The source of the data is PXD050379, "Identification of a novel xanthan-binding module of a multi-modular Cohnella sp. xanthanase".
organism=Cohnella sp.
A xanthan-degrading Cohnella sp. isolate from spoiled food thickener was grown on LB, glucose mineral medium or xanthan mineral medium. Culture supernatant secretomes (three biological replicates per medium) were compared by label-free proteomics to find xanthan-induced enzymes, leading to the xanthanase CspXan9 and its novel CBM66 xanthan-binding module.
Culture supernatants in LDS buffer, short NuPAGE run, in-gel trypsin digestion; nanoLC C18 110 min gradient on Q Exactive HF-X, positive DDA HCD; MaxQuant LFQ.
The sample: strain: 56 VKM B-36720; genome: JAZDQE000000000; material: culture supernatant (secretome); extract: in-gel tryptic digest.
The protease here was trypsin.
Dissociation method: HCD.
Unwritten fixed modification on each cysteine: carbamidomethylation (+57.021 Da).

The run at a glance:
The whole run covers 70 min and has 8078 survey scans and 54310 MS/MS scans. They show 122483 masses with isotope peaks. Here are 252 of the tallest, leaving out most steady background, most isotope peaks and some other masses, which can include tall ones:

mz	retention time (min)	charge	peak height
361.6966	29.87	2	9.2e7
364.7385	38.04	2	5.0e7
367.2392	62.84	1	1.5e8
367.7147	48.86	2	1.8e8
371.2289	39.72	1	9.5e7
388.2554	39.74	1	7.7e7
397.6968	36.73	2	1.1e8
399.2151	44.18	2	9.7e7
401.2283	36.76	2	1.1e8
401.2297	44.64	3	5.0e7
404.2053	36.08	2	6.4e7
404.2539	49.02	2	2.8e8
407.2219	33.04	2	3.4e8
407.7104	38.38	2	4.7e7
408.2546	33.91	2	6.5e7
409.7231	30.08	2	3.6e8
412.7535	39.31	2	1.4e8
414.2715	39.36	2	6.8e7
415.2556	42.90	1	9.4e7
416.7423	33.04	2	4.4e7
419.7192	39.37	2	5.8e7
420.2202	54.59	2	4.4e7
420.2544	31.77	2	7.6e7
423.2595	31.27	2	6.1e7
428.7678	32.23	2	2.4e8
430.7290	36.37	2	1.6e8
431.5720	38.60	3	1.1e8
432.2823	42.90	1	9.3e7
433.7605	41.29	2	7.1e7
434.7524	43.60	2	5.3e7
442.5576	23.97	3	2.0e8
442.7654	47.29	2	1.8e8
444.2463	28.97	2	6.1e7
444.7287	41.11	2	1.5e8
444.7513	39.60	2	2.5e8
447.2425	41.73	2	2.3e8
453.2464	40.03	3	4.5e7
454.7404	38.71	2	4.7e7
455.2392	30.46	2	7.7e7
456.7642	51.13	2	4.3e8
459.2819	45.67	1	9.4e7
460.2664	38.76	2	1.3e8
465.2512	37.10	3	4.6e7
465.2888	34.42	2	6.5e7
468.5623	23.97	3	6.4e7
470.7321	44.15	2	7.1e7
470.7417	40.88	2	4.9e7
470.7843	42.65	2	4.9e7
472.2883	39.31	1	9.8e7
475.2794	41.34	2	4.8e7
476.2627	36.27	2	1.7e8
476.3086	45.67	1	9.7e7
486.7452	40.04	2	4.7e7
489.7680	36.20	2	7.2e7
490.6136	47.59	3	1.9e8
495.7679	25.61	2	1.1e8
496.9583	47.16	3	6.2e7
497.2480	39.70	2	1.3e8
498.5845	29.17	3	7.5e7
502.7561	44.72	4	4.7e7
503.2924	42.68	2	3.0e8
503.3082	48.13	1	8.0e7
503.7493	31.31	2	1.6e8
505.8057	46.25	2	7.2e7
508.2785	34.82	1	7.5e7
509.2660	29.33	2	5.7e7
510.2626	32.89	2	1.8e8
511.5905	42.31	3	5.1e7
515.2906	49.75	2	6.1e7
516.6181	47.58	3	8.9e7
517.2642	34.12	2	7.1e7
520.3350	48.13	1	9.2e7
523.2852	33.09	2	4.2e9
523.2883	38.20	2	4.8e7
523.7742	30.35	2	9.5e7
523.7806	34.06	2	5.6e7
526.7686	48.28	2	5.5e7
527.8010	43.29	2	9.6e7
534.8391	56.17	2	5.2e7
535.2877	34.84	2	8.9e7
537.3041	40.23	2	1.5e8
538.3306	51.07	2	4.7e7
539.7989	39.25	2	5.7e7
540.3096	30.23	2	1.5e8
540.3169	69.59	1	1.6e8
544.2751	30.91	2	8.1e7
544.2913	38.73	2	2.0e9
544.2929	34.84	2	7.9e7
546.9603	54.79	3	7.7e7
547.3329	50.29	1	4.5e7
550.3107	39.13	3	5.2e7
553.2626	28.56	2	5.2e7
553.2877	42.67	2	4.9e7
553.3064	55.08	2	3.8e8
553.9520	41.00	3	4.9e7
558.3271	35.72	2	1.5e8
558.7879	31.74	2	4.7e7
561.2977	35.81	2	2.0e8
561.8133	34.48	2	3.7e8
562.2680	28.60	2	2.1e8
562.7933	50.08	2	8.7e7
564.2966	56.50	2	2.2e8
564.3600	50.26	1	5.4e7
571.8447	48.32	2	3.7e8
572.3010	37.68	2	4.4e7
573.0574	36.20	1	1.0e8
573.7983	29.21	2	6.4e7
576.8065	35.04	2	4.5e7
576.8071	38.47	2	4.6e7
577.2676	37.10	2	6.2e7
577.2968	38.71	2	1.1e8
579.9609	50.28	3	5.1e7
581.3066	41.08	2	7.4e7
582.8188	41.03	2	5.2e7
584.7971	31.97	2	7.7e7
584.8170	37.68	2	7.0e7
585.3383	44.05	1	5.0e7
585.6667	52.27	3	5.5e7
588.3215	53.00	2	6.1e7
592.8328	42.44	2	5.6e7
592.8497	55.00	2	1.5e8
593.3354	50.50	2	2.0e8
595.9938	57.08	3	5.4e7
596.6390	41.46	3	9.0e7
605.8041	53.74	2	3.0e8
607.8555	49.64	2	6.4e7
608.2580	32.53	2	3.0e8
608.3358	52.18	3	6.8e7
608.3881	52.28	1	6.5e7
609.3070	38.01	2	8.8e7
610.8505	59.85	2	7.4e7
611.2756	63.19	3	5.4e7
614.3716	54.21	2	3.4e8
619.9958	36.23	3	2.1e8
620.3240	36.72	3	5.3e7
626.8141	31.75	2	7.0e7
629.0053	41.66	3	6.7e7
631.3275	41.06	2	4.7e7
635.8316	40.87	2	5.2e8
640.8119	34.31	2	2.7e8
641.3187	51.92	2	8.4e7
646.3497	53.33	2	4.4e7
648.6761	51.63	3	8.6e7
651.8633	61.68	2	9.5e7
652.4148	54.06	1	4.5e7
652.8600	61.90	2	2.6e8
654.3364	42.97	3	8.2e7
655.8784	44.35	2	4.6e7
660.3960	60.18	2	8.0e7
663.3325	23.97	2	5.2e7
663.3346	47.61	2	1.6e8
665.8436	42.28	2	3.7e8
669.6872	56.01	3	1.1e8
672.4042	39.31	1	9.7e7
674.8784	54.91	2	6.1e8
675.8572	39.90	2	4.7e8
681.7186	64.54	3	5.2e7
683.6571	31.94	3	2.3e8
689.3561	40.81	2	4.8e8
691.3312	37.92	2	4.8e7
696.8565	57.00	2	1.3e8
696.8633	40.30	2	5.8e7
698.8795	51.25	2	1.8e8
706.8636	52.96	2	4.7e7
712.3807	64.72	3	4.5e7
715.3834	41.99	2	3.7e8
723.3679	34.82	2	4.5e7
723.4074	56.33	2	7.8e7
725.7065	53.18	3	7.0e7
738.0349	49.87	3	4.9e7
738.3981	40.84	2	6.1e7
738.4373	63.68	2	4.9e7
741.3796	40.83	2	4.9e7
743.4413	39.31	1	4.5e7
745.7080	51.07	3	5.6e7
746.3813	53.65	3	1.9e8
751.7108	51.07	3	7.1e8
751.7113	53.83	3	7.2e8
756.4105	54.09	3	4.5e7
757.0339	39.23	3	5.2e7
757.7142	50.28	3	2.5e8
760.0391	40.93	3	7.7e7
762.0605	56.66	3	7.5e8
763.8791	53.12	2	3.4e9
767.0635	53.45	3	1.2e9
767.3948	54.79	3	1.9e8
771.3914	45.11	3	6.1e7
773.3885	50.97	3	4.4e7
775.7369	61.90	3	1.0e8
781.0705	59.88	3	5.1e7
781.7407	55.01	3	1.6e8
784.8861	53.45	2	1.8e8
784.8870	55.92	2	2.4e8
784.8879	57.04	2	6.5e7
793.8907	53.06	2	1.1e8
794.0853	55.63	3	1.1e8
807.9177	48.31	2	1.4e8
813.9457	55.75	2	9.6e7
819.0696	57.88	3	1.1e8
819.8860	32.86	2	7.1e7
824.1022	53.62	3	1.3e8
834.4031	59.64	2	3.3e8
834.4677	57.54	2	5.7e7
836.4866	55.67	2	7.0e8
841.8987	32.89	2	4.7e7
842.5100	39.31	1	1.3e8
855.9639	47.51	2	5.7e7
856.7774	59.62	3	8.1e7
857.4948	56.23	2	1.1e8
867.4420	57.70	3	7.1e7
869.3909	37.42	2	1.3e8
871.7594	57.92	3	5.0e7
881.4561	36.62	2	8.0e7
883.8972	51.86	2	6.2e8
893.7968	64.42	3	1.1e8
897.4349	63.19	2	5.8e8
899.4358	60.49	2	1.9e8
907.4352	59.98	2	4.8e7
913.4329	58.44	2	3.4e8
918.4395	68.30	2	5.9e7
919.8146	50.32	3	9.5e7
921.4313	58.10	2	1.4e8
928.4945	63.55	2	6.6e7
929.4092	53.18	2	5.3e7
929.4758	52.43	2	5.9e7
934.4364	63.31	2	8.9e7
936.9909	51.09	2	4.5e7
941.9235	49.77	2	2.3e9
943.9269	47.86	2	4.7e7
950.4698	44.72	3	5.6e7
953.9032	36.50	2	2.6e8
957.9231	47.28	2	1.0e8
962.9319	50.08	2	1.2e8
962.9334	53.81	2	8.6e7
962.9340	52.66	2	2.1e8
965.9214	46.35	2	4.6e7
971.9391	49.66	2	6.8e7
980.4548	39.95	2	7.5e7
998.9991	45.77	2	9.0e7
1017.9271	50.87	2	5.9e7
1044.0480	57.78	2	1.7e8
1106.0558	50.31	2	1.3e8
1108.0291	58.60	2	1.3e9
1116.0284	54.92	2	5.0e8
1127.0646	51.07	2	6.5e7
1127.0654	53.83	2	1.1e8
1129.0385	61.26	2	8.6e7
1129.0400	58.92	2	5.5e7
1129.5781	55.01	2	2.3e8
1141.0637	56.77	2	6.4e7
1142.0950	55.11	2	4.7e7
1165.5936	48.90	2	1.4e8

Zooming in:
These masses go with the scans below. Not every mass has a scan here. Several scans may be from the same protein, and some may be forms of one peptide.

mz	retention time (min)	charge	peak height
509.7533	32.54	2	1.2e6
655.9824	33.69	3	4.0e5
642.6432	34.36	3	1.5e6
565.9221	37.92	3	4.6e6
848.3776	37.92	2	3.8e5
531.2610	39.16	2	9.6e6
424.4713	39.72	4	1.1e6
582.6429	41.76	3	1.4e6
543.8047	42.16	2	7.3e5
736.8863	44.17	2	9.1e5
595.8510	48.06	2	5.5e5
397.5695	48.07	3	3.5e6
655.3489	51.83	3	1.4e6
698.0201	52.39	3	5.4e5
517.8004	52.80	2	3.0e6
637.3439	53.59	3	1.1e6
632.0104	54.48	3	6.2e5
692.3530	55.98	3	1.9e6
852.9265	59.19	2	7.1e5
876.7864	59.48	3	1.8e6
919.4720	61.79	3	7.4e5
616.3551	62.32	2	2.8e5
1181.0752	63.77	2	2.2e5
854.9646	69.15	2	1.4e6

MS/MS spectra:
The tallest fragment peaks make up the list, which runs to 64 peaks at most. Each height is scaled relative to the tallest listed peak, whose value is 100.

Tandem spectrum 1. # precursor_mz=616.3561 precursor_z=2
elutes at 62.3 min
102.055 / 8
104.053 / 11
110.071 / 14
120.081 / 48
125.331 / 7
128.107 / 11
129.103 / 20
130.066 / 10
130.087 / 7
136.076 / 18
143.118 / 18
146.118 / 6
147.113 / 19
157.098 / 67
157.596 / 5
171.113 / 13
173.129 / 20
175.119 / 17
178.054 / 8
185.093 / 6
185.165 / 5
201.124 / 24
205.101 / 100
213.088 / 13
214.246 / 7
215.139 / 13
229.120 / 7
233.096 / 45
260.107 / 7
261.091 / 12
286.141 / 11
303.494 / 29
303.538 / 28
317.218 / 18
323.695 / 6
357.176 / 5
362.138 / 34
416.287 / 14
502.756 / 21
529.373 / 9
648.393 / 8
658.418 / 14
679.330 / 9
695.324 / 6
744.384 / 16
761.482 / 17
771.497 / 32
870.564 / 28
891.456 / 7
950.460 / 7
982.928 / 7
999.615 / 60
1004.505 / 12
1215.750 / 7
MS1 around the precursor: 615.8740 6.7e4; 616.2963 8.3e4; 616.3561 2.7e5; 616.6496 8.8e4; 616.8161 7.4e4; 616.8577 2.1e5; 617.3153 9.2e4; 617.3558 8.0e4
Annotated peaks: 102.055: imm(E), 104.053: imm(M), 129.103: y1-H2O, 130.087: y1-NH3, 143.118: GL-CO internal, 147.113: y1, 157.098: VG internal, 171.113: GL internal, 201.124: EV-CO internal, 205.101: a2, 229.120: EV internal, 233.096: b2, 261.091: ME internal, 317.218: y3, 362.138: b3, 416.287: y4, 529.373: y5, 658.418: y6, 771.497: y7, 870.564: y8, 999.615: y9
Best candidate: TMEVLELVGLK (99%)

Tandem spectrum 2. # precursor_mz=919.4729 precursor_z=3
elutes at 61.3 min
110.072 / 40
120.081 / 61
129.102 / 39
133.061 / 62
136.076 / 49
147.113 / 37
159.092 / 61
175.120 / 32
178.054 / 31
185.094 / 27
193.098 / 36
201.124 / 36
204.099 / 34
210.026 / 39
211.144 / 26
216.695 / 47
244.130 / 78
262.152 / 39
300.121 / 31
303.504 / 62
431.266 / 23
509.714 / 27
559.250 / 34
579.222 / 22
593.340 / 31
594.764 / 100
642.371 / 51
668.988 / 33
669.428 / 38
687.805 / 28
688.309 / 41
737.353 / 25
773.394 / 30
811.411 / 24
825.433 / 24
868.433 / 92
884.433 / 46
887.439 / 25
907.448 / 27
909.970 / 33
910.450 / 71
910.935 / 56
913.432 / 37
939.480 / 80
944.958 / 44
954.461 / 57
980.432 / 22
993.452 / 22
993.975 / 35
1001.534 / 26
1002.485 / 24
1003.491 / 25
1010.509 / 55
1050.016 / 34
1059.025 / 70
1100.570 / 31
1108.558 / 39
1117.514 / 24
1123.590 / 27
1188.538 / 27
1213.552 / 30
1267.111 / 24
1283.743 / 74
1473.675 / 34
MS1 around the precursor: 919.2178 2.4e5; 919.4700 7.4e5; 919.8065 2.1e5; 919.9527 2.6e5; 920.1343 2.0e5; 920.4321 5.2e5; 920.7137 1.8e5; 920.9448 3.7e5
Annotated peaks: 110.072: imm(H), 120.081: imm(F), 129.102: y1-H2O, 147.113: y1, 159.092: imm(W), 509.714: b9²⁺, 559.250: b10²⁺, 594.764: b11²⁺, 642.371: y12²⁺, 669.428: y6, 687.805: b12²⁺, 688.309: b12²⁺ iso1, 737.353: b13²⁺, 1188.538: b11, 1283.743: y12, 1473.675: b13
Best candidate: HGAED(+14.02)HEVEVAWVPGAFEIPLIAQK (15%) / HGAE(+14.02)DHEVEVAWVPGAFEIPLIAQK (10%) / HGAEDHE(+14.02)VEVAWVPGAFEIPLIAQK (10%) / HGAEDHEVE(+14.02)VAWVPGAFEIPLIAQK (10%) / none of these (55%)

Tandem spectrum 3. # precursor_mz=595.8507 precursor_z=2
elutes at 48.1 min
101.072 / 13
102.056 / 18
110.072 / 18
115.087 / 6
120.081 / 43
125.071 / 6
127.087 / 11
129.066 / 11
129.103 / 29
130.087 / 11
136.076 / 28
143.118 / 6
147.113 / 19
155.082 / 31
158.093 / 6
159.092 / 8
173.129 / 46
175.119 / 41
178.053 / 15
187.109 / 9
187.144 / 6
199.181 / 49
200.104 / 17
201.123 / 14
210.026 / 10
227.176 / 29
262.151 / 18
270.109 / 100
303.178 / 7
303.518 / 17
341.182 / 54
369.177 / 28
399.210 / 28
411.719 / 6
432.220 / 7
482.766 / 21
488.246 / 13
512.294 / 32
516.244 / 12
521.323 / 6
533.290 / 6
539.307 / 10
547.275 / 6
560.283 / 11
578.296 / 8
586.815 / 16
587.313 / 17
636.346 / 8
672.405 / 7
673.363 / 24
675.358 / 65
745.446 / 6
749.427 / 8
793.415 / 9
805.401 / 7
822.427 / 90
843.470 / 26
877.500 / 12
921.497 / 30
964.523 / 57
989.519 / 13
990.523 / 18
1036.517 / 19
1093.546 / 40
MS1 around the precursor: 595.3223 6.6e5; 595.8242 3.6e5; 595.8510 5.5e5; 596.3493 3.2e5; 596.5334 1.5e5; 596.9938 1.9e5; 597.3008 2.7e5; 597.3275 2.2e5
Annotated peaks: 120.081: imm(F), 158.093: y1-NH3, 175.119: y1, 199.181: a2, 227.176: b2, 482.766: y9²⁺, 521.323: y4, 539.307: y10²⁺, 636.346: y5, 749.427: y6, 877.500: y8, 964.523: y9
Best candidate: LLSGALDAFKR (99%)

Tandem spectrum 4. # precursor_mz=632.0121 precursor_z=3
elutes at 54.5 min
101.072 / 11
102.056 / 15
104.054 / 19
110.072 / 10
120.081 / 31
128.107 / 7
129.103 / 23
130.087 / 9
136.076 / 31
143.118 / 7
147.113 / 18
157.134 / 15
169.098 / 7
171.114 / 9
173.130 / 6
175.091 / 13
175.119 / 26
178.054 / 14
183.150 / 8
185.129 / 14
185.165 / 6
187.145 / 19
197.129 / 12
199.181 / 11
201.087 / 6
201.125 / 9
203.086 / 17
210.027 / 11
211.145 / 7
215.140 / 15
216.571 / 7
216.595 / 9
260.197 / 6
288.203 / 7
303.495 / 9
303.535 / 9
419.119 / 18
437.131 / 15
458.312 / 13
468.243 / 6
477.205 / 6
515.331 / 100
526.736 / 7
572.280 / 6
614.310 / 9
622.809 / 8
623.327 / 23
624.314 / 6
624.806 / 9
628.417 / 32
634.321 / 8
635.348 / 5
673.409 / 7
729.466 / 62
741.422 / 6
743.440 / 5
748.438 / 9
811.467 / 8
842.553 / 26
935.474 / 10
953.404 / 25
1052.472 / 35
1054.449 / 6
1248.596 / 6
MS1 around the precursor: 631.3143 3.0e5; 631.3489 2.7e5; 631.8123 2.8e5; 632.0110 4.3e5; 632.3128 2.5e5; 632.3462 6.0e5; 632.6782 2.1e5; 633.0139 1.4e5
Annotated peaks: 102.056: imm(E), 104.054: imm(M), 136.076: imm(Y), 143.118: AV-CO internal, 171.114: AV internal, 175.091: a2, 175.119: y1, 187.145: IT-CO internal, 197.129: IT-H2O internal, 201.087: AE internal, 203.086: b2, 215.140: IT internal, 288.203: y2, 458.312: y4, 477.205: b9²⁺, 515.331: y5, 526.736: b10²⁺, 624.806: b12-H2O²⁺, 628.417: y6, 729.466: y7, 842.553: y8, 953.404: b9, 1052.472: b10, 1248.596: b12-H2O
Best candidate: MAESGKYDAVITLGAVIR (99%)

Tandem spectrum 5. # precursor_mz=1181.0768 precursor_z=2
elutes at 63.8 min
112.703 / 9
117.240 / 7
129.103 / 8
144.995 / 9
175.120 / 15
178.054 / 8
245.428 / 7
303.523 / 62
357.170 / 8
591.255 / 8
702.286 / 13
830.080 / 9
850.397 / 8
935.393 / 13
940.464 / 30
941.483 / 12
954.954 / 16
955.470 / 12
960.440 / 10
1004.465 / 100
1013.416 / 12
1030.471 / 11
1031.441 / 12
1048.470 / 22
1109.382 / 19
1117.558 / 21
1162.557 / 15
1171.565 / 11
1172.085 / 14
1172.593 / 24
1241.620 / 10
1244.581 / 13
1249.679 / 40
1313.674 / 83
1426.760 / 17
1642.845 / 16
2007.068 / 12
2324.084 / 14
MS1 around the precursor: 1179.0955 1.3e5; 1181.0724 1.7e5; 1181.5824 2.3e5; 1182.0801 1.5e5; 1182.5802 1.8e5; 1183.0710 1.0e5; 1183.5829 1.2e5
Annotated peaks: 175.120: y1, 591.255: b6, 702.286: b7-NH3, 850.397: y6, 935.393: b9, 1004.465: y8, 1030.471: b10-H2O, 1031.441: b10-NH3, 1048.470: b10, 1117.558: y9, 1172.085: parent-H2O²⁺, 1172.593: parent-H2O²⁺ iso1, 1244.581: b12, 1249.679: y11-CH4SO, 1313.674: y11, 1426.760: y12, 1642.845: y14
Best candidate: AGGTW(+3.99)NQTDLPVLPGFYM(+15.99)AFR (35%) / none of these (65%)

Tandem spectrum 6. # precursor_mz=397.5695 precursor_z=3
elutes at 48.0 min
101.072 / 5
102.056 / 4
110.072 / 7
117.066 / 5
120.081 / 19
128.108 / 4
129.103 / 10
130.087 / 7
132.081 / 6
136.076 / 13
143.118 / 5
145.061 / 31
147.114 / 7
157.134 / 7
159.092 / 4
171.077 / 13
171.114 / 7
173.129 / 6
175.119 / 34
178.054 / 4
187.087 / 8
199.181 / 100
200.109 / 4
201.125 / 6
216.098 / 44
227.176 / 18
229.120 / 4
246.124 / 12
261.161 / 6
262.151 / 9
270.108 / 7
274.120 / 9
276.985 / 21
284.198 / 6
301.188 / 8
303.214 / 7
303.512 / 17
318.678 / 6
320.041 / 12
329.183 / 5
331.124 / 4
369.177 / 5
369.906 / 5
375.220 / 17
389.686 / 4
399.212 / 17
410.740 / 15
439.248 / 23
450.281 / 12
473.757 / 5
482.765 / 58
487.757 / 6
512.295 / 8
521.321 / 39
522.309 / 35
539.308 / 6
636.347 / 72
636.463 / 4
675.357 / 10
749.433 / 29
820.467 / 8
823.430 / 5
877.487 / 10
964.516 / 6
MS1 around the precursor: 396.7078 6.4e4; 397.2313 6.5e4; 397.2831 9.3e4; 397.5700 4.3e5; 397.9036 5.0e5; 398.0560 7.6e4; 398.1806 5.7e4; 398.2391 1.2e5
Same neutral mass as scan 3, at another charge and at about the same time. The peaks in common include that scan's y1, y4, y5, y6, y8, y9, y9²⁺ and y10²⁺.
Annotated peaks: 117.066: SG-CO internal, 120.081: imm(F), 145.061: SG internal, 173.129: LS-CO internal, 175.119: y1, 199.181: a2, 201.125: LS internal, 216.098: SGA internal, 227.176: b2, 229.120: LD internal, 261.161: y4²⁺, 303.214: y2, 318.678: y5²⁺, 329.183: LSGA internal, 375.220: y6²⁺, 410.740: y7²⁺, 439.248: y8²⁺, 450.281: y3, 473.757: y9-H2O²⁺, 482.765: y9²⁺, 521.321: y4, 539.308: y10²⁺, 636.347: y5, 749.433: y6, 820.467: y7, 877.487: y8, 964.516: y9
Best candidate: LLSGALDAFKR (99%)

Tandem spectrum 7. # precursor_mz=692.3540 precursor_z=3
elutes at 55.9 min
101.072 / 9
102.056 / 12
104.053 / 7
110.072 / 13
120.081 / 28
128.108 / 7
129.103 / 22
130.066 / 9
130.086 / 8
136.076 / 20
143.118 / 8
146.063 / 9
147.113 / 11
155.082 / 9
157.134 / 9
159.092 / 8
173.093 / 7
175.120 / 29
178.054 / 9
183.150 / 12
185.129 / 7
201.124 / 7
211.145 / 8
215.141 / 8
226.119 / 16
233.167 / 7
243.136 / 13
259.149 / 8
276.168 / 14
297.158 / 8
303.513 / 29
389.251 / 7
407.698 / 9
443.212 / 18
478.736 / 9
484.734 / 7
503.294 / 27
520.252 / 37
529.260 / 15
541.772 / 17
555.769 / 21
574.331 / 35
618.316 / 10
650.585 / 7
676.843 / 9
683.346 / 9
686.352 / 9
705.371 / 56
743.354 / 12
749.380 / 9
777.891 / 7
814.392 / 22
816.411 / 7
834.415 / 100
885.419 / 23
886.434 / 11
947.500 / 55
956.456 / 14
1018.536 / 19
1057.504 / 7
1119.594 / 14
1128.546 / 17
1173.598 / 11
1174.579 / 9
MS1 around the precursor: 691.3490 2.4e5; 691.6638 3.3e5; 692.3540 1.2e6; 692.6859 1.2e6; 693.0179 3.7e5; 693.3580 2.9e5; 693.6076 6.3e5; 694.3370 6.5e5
Annotated peaks: 101.072: a2, 102.056: imm(E), 104.053: imm(M), 155.082: AT-H2O internal, 157.134: AI-CO internal, 159.092: imm(W), 173.093: AT internal, 175.120: y1, 185.129: AI internal, 215.141: LT internal, 243.136: IE internal, 276.168: y2, 389.251: y3, 407.698: b8²⁺, 443.212: b9²⁺, 478.736: b10²⁺, 503.294: y4, 520.252: b11-H2O²⁺, 529.260: b11²⁺, 555.769: b12-H2O²⁺, 574.331: y5, 676.843: b14-H2O²⁺, 686.352: parent-H2O³⁺, 705.371: y6, 743.354: b7, 814.392: b8, 816.411: y7-H2O, 834.415: y7, 885.419: b9, 947.500: y8, 956.456: b10, 1018.536: y9, 1057.504: b11, 1119.594: y10, 1128.546: b12, 1173.598: y11-NH3
Best candidate: AGNKGWEAAATAIEMANLTR (99%)

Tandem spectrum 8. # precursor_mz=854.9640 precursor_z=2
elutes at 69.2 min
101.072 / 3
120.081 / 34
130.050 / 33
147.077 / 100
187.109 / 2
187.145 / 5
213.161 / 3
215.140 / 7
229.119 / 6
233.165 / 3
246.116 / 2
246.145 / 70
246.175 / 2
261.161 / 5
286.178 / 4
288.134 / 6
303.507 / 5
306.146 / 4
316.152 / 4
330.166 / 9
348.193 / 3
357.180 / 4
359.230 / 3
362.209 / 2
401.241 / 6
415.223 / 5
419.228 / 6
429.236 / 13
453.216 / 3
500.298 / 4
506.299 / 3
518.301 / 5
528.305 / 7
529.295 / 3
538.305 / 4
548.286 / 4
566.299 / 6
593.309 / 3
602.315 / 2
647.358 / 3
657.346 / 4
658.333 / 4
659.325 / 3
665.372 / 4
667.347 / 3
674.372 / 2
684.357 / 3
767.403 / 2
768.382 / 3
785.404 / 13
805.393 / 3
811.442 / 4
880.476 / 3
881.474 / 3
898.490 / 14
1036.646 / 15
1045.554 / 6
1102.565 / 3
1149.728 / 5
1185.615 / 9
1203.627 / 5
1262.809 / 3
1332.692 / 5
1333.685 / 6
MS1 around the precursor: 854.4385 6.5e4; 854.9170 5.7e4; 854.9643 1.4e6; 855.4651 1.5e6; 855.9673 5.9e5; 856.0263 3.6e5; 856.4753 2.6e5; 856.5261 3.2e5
Annotated peaks: 101.072: imm(Q), 120.081: imm(F), 130.050: y1-NH3, 147.077: y1, 187.145: a2, 213.161: IV internal, 215.140: b2, 229.119: y2-NH3, 233.165: IF-CO internal, 246.145: y2, 261.161: IF internal, 288.134: FGT-H2O internal, 306.146: FGT internal, 316.152: TDV internal, 330.166: b3, 357.180: VEQ internal, 359.230: y3, 362.209: TFI internal, 401.241: a4, 419.228: IFGT internal, 429.236: b4, 453.216: FGTF internal, 506.299: y4, 528.305: b5, 657.346: b6, 767.403: b7-H2O, 768.382: b7-NH3, 785.404: b7, 811.442: y7, 880.476: b8-H2O, 881.474: b8-H2O iso1, 898.490: b8, 1045.554: b9, 1185.615: b11-H2O, 1203.627: b11, 1332.692: b12-H2O, 1333.685: b12-H2O iso1
Best candidate: LTDVVEQIFGTFIVQ (99%)

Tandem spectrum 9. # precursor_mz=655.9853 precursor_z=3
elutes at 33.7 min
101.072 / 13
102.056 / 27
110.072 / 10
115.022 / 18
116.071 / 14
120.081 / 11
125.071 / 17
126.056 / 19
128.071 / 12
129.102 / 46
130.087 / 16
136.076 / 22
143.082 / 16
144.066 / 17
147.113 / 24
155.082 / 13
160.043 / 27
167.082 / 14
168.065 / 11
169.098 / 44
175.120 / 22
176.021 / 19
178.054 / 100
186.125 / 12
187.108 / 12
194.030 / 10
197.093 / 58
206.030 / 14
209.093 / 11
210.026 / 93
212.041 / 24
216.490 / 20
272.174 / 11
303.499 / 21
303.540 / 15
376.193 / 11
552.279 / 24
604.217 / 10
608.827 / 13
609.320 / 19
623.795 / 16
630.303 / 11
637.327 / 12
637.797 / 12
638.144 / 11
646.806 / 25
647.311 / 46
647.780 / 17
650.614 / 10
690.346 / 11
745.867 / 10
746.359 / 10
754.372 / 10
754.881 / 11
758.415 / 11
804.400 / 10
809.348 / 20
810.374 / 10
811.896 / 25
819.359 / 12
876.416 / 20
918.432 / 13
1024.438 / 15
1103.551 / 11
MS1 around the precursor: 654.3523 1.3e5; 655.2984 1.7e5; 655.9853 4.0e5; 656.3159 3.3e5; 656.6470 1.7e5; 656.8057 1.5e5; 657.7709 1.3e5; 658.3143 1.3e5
Annotated peaks: 101.072: imm(Q), 102.056: imm(E), 116.071: a1, 136.076: imm(Y), 144.066: b1, 175.120: y1, 187.108: a2, 197.093: b2-H2O, 552.279: y10²⁺, 608.827: y11²⁺, 690.346: y12²⁺, 745.867: y13-NH3²⁺, 754.372: y13²⁺, 811.896: y14²⁺, 819.359: y7, 876.416: y15²⁺, 918.432: y8, 1103.551: y10
Best candidate: (+42.01)-TAEDQYIGKVNNTEEGR (85%) / none of these (15%)

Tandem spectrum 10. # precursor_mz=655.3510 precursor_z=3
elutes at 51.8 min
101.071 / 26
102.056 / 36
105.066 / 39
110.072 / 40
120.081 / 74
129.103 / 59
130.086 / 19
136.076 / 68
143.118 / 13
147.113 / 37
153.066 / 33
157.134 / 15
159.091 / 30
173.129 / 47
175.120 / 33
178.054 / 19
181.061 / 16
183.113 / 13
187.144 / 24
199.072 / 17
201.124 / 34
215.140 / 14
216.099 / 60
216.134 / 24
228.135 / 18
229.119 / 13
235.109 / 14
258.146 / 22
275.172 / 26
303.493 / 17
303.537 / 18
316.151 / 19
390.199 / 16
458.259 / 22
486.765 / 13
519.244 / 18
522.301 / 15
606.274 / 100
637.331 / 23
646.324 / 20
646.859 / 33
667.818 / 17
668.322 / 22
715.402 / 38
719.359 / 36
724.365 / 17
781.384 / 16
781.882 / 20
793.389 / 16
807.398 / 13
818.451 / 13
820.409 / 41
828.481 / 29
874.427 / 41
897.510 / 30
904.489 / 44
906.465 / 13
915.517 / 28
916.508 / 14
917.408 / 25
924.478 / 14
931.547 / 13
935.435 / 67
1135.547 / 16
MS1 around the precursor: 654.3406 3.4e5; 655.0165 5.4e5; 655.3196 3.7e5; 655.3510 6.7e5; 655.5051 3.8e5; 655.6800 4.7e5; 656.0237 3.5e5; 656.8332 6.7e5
Annotated peaks: 101.071: imm(Q), 136.076: imm(Y), 175.120: y1, 458.259: y8²⁺, 522.301: y9²⁺, 715.402: y6, 828.481: y7, 897.510: y8-H2O, 915.517: y8, 1135.547: b11
Best candidate: TYPDGTTALQSINVVIDR selected as M+1 (50%) / none of these (50%)

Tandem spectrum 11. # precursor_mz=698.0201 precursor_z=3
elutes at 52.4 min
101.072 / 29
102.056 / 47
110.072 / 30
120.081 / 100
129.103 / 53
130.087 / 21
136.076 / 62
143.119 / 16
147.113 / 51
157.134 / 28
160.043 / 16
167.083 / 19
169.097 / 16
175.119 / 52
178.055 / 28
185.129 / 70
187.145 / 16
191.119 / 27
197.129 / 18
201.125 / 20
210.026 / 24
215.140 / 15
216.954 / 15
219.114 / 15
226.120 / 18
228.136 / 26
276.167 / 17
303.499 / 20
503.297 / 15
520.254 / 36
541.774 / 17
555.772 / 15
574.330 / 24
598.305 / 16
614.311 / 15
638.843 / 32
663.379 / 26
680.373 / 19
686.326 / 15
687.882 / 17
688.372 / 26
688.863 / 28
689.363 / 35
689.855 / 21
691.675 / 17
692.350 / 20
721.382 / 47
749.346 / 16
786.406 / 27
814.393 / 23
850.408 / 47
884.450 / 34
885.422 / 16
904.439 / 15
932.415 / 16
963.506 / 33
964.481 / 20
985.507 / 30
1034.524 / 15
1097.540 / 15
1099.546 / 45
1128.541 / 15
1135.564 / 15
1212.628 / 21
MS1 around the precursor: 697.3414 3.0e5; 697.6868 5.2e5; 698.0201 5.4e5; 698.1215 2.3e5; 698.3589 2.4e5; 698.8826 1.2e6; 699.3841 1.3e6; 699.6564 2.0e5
Annotated peaks: 101.072: a2, 102.056: imm(E), 175.119: y1, 276.167: y2, 503.297: y4, 520.254: b11-H2O²⁺, 555.772: b12-H2O²⁺, 574.330: y5, 614.311: b6, 691.675: parent-H2O³⁺, 786.406: y7-CH4SO, 814.393: b8, 850.408: y7, 885.422: b9, 963.506: y8, 1034.524: y9, 1128.541: b12, 1135.564: y10
Best candidate: AGNKGWEAAATAIEM(+15.99)ANLTR selected as M+1 (99%)

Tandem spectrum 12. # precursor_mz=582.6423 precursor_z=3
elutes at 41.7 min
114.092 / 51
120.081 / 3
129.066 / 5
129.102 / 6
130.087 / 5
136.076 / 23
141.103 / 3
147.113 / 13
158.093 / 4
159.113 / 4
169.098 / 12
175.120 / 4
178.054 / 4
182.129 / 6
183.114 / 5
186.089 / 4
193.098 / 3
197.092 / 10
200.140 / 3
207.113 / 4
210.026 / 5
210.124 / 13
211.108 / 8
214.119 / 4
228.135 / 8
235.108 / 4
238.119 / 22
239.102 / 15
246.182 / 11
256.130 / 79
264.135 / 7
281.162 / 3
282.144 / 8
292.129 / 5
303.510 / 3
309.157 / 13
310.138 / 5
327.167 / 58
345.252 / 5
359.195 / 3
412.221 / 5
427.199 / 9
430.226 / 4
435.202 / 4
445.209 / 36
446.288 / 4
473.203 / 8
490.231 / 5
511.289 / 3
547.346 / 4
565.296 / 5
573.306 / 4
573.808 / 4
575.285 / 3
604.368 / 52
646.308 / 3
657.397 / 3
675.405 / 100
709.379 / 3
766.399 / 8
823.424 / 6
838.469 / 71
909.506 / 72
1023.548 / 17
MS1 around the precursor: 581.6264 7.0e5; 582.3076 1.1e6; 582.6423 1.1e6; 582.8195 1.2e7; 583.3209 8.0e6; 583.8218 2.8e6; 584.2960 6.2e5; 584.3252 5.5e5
Annotated peaks: 129.102: y1-H2O, 130.087: y1-NH3, 147.113: y1, 197.092: b2-NH3, 214.119: b2, 435.202: y4, 709.379: y13²⁺, 766.399: y14²⁺, 823.424: y15²⁺
Best candidate: VNNTEEGRLALIGACK selected as M+1 (75%) / none of these (25%)

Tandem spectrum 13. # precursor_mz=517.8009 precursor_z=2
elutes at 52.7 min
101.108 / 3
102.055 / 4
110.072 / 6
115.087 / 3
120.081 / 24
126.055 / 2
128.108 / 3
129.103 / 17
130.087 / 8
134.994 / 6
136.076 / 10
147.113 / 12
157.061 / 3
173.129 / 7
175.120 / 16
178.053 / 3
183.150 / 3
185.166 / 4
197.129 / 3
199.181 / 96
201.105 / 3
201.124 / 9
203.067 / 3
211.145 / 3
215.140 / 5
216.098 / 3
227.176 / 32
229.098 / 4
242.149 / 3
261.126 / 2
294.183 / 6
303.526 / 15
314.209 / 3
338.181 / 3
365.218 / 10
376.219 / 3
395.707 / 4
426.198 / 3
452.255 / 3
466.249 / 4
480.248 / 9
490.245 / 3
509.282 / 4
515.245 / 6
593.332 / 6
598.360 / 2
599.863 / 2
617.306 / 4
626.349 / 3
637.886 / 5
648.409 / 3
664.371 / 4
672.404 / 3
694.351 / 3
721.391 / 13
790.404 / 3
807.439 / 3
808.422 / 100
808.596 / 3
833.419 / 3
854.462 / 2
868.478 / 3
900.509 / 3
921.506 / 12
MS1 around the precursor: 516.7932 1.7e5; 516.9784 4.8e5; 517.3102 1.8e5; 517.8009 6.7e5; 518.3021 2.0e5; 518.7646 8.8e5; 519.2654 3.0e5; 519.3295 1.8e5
Compared with scan 6, this peptide measures about 156.10 Da lighter. Shared peaks include that scan's b2. Moved by the same mass: that scan's y2 to 147.113 (y1 here), y3 to 294.183 (y2 here), y4 to 365.218 (y3 here), y5 to 480.248 (y4 here), y6 to 593.332 (y5 here).
Annotated peaks: 101.108: imm(K), 120.081: imm(F), 129.103: y1-H2O, 130.087: y1-NH3, 147.113: y1, 173.129: LS-CO internal, 199.181: a2, 201.124: LS internal, 216.098: SGA internal, 227.176: b2, 242.149: GAL internal, 294.183: y2, 314.209: b3, 365.218: y3, 395.707: y8-H2O²⁺, 452.255: y9-H2O²⁺, 480.248: y4, 509.282: parent-NH3²⁺, 593.332: y5, 664.371: y6, 721.391: y7, 790.404: y8-H2O, 808.422: y8, 921.506: y9
Best candidate: LLSGALDAFK (99%)

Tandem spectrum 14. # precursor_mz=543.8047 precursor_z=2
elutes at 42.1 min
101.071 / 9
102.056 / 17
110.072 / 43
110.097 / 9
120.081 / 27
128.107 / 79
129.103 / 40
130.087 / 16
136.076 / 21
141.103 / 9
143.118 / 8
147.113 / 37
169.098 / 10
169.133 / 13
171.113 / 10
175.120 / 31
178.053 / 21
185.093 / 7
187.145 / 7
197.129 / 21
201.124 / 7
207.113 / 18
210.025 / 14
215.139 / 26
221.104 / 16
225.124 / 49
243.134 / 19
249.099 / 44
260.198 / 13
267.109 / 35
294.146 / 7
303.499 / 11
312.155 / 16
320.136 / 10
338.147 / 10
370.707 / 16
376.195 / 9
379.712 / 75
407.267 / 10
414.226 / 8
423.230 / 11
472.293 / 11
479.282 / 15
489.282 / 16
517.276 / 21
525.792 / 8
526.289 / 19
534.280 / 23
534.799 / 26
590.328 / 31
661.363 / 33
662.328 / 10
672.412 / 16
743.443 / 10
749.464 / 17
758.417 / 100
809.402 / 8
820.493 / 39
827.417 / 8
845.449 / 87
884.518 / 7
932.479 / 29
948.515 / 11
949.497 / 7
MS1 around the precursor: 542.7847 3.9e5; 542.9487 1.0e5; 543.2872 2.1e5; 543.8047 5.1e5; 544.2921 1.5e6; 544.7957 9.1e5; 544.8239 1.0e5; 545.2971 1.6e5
Annotated peaks: 101.071: imm(Q), 102.056: a1, 110.072: imm(H), 120.081: imm(F), 129.103: y1-H2O, 130.087: y1-NH3, 147.113: y1, 249.099: b2-H2O, 260.198: y2, 267.109: b2, 320.136: b3-H2O, 338.147: b3, 407.267: y3, 479.282: y8²⁺, 534.799: parent-H2O²⁺, 662.328: b6-H2O, 749.464: y6, 809.402: b7-H2O, 820.493: y7, 827.417: b7
Best candidate: EHATIQFLK (99%)

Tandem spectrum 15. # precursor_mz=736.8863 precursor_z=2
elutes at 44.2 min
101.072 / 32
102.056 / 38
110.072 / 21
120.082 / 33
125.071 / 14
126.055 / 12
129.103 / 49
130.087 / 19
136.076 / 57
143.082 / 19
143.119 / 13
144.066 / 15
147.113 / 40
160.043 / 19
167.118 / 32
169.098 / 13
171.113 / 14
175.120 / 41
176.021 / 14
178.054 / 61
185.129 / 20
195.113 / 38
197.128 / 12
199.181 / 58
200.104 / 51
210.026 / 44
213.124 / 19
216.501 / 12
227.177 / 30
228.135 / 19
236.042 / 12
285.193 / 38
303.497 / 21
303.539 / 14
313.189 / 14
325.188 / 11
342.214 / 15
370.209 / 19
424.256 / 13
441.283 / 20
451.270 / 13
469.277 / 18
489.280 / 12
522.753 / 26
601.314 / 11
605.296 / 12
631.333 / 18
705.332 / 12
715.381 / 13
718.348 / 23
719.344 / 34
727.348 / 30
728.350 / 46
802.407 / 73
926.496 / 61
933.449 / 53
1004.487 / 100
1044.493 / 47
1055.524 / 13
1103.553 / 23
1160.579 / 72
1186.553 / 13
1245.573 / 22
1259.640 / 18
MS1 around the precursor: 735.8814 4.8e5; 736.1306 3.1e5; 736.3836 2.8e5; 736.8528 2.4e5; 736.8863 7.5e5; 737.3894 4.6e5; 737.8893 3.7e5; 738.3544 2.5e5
Annotated peaks: 101.072: imm(Q), 125.071: b2-H2O, 129.103: y1-H2O, 130.087: y1-NH3, 143.082: b2, 147.113: y1, 200.104: b3, 228.135: GLG internal, 285.193: a4, 313.189: b4, 342.214: a5, 370.209: b5, 441.283: a6, 451.270: b6-H2O, 469.277: b6, 802.407: y8, 933.449: y9, 1004.487: y10, 1103.553: y11, 1160.579: y12
Best candidate: AAGLGVAMGNAQDAVK (99%)

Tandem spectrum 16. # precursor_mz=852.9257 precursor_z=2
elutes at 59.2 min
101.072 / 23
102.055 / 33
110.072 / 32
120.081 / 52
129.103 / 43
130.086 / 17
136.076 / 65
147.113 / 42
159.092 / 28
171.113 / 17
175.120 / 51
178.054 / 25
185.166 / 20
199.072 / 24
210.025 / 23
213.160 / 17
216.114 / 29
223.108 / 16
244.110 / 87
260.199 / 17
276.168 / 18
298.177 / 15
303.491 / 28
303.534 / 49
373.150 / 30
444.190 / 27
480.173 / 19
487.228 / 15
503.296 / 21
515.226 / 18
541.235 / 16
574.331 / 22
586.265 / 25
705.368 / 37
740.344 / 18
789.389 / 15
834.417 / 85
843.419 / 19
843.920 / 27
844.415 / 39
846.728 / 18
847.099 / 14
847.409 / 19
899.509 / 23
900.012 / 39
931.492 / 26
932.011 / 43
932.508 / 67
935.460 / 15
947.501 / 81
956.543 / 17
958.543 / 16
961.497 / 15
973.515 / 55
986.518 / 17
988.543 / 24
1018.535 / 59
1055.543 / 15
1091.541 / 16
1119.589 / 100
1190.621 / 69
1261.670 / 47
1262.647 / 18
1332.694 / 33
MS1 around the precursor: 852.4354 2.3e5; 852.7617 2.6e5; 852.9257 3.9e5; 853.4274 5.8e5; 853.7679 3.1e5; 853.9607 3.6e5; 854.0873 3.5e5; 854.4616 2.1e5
Against scan 7, the neutral mass is about 370.20 Da lighter. Recurring here: scan 7's y2, y4, y5, y6, y7, y8, y9 and y10. Shifted by that mass: scan 7's b7 to 373.150 (b3 here), b8 to 444.190 (b4 here), b9 to 515.226 (b5 here), b10 to 586.265 (b6 here).
Annotated peaks: 102.055: imm(E), 159.092: imm(W), 175.120: y1, 216.114: a2, 244.110: b2, 276.168: y2, 373.150: b3, 444.190: b4, 487.228: a5, 503.296: y4, 515.226: b5, 574.331: y5, 586.265: b6, 705.368: y6, 740.344: b8-H2O, 834.417: y7, 843.920: parent-H2O²⁺, 844.415: parent-NH3²⁺, 947.501: y8, 1018.535: y9, 1119.589: y10, 1190.621: y11, 1261.670: y12, 1332.694: y13
Best candidate: GWEAAATAIEMANLTR (99%)

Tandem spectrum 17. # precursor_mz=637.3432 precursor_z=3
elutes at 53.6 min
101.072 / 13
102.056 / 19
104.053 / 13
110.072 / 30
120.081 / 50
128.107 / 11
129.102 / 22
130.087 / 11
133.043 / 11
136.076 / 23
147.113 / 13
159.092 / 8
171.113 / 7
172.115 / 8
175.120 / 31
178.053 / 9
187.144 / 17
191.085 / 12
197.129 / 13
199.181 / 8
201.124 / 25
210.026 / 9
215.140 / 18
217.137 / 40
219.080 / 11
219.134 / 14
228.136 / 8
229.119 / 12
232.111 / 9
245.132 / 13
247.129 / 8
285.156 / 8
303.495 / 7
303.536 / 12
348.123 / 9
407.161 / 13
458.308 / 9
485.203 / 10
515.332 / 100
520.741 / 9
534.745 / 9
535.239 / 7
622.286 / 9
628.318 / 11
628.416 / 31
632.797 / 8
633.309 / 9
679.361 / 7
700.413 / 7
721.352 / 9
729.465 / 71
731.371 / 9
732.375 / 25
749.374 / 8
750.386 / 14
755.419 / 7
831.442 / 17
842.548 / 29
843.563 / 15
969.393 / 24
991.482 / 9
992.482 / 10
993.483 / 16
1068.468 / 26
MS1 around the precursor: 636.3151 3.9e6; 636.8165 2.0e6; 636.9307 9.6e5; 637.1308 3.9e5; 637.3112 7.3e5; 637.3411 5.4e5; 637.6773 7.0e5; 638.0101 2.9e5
Against scan 4, the neutral mass is about 15.99 Da heavier. The peaks in common include scan 4's y1, y4, y5, y6, y7 and y8. Shifted by that mass, divided by the ion's charge: scan 4's b2 to 219.080, b9 to 969.393, b9²⁺ to 485.203, b10 to 1068.468.
Annotated peaks: 102.056: imm(E), 104.053: imm(M), 136.076: imm(Y), 175.120: y1, 191.085: a2, 219.080: b2, 228.136: GAV internal, 348.123: b3, 458.308: y4, 485.203: b9²⁺, 515.332: y5, 628.416: y6, 632.797: b12-H2O²⁺, 729.465: y7, 842.548: y8, 969.393: b9, 1068.468: b10
Best candidate: M(+15.99)AESGKYDAVITLGAVIR (99%)

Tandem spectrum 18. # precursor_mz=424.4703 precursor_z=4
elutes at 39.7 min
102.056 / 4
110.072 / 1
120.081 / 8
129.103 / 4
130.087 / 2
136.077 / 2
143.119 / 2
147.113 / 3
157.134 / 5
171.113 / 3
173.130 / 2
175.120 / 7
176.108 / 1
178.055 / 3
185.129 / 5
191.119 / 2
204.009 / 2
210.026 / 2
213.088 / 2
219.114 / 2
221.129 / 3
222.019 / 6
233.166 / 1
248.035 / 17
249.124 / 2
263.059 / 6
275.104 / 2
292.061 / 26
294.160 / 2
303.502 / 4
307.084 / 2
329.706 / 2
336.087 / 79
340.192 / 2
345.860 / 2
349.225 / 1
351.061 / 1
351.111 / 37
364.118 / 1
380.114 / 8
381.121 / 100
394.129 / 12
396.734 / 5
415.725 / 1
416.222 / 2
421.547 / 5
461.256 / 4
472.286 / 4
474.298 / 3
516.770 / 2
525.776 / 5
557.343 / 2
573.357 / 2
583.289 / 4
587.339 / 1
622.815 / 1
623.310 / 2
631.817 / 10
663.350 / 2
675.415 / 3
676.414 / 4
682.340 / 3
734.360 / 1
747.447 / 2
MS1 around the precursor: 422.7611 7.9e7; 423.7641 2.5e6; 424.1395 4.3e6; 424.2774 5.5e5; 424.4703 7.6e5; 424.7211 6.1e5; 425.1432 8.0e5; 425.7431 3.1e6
Annotated peaks: 102.056: imm(E), 110.072: imm(H), 120.081: imm(F), 157.134: a2, 175.120: y1, 185.129: b2, 340.192: y6²⁺, 396.734: y7²⁺, 421.547: y11³⁺, 461.256: y8²⁺, 516.770: y9-H2O²⁺, 525.776: y9²⁺, 583.289: y10²⁺, 622.815: y11-H2O²⁺, 631.817: y11²⁺, 682.340: y12²⁺
Best candidate: IAFTPDEEIGRGPHR (99%)

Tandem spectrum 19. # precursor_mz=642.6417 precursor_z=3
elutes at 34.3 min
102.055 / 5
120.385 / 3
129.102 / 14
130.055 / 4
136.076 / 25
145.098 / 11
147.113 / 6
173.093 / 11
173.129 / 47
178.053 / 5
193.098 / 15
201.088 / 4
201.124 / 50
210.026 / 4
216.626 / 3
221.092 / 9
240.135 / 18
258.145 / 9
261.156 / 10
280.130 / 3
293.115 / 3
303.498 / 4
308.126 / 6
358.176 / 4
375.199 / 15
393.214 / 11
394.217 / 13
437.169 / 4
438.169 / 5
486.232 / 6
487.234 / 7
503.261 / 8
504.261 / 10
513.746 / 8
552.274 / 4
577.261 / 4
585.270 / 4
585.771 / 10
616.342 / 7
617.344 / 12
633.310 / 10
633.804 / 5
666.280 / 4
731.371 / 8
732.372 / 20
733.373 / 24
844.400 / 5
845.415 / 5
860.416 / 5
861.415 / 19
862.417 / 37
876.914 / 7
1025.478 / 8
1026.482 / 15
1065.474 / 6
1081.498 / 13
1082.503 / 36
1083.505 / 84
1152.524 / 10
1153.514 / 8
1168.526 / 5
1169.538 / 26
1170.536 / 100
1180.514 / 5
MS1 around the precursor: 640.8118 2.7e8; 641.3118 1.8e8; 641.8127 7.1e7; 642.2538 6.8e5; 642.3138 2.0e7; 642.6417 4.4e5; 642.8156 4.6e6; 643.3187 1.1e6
Annotated peaks: 102.055: imm(E), 136.076: imm(Y), 145.098: a2, 173.093: b2, 552.274: y10²⁺
Best candidate: TAEDQYIGKVNNTEEGR selected as M+2 (20%) / TAEDQ(+0.98)YIGKVNNTEEGR selected as M+1 (10%) / DEKWRNAIEGYMGNNK selected as M+1 (5%) / none of these (65%)

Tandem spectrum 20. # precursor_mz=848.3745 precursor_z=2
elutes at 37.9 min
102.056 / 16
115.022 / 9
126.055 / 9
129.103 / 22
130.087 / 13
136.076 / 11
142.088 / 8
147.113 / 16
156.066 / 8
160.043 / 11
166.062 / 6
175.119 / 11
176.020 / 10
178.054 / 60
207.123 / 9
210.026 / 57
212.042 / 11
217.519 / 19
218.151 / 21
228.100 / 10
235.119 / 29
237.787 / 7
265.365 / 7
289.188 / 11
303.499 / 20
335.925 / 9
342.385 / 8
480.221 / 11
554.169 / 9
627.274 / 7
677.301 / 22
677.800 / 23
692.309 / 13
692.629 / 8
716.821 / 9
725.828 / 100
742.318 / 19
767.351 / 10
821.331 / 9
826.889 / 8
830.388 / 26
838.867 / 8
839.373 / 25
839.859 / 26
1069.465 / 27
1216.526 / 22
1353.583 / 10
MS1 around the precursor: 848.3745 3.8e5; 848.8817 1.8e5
Annotated peaks: 102.056: imm(E), 129.103: y1-H2O, 130.087: y1-NH3, 136.076: imm(Y), 147.113: y1, 207.123: PH-CO internal, 218.151: y2, 228.100: b3-H2O, 235.119: PH internal, 289.188: y3, 480.221: b5, 677.301: y11²⁺, 677.800: y11²⁺ iso1, 692.309: y6, 716.821: y12-H2O²⁺, 725.828: y12²⁺, 742.318: b7, 767.351: y13-H2O²⁺, 839.373: parent-H2O²⁺, 839.859: parent-NH3²⁺, 1069.465: y9, 1216.526: y10, 1353.583: y11
Best candidate: GSTPHFDYVCNEAAK (99%)

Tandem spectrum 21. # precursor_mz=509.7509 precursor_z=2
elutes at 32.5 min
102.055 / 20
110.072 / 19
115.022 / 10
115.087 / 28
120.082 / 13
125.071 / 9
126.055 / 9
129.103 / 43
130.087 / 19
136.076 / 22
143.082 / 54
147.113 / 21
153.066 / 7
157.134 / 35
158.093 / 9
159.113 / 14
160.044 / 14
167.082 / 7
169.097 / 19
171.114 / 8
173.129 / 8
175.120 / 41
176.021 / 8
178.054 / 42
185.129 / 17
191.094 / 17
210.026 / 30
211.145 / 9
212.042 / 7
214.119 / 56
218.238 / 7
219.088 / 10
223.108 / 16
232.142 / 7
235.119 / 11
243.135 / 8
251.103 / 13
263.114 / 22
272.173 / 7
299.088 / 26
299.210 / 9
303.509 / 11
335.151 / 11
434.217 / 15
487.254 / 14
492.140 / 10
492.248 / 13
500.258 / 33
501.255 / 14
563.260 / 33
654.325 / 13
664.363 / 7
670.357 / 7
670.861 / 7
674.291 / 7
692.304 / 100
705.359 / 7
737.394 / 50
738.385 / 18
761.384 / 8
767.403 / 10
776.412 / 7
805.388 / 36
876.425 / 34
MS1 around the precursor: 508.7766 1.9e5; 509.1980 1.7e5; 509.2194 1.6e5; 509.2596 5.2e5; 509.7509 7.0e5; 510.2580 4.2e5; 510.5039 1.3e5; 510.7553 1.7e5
Annotated peaks: 102.055: imm(E), 115.087: a2, 125.071: b2-H2O, 143.082: b2, 158.093: y1-NH3, 175.120: y1, 214.119: b3, 335.151: y2, 434.217: y3, 563.260: y4, 674.291: y5-H2O, 692.304: y5, 805.388: y6, 876.425: y7
Best candidate: AAAIQ(+0.98)EVCR (99%)

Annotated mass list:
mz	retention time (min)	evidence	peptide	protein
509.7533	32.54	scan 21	AAAIQ(+0.98)EVCR	Cof-type HAD-IIB family hydrolase (A0ABT6TC58)
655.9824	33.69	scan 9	(+42.01)-TAEDQYIGKVNNTEEGR	Phage tail sheath family protein (A0ABT6TP64)
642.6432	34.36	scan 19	TAEDQYIGKVNNTEEGR selected as M+2 (only a guess)	Phage tail sheath family protein (A0ABT6TP64), if the peptide is right
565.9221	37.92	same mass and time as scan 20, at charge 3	GSTPHFDYVCNEAAK	ribE
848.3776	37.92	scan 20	GSTPHFDYVCNEAAK	ribE
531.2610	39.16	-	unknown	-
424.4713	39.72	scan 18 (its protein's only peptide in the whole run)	IAFTPDEEIGRGPHR	pepT (rests on one peptide)
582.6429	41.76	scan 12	VNNTEEGRLALIGACK selected as M+1 (uncertain)	Phage tail sheath family protein (A0ABT6TP64), if the peptide is right
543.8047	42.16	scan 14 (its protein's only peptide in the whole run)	EHATIQFLK	Ferritin (A0A3D9KL03) (rests on one peptide)
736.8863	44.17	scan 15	AAGLGVAMGNAQDAVK	Cof-type HAD-IIB family hydrolase (A0ABT6TC58)
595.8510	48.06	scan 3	LLSGALDAFKR	ribE
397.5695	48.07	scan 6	LLSGALDAFKR	ribE
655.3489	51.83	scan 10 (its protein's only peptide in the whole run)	TYPDGTTALQSINVVIDR selected as M+1 (only a guess)	ftsE, if the peptide is right (rests on one peptide)
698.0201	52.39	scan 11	AGNKGWEAAATAIEM(+15.99)ANLTR selected as M+1	ribE
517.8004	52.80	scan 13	LLSGALDAFK	ribE
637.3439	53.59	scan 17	M(+15.99)AESGKYDAVITLGAVIR	ribE
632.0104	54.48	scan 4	MAESGKYDAVITLGAVIR	ribE
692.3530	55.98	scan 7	AGNKGWEAAATAIEMANLTR	ribE
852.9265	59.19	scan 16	GWEAAATAIEMANLTR	ribE
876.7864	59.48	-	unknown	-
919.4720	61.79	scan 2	HGAED(+14.02)HEVEVAWVPGAFEIPLIAQK (only a guess)	ribE, if the peptide is right
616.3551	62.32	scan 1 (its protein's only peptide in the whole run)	TMEVLELVGLK	ftsE (rests on one peptide)
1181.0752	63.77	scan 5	AGGTW(+3.99)NQTDLPVLPGFYM(+15.99)AFR (only a guess)	Phage tail sheath family protein (A0ABT6TP64), if the peptide is right
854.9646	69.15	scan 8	LTDVVEQIFGTFIVQ	Phage tail sheath family protein (A0ABT6TP64)

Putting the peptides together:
- Scans 3, 4, 6, 7, 11, 13, 16, 17 and 20: 6 peptides of 6,7-dimethyl-8-ribityllumazine synthase (ribE, A0ABT6THV8, Cohnella hashimotonis). These scans cover residues 31-41, 67-99 and 133-152 of its 156 residues. Scan 2 may belong here too.
- Scans 8 and 9: 2 peptides of Phage tail sheath family protein (KB449_26455, A0ABT6TP64, Cohnella hashimotonis). These scans cover residues 404-420 and 468-482 of its 482 residues. Scans 5, 12 and 19 may belong here too.
- Scans 15 and 21: 2 peptides of Cof-type HAD-IIB family hydrolase (KB449_04745, A0ABT6TC58, Cohnella hashimotonis). These scans cover residues 174-182 and 206-221 of its 247 residues.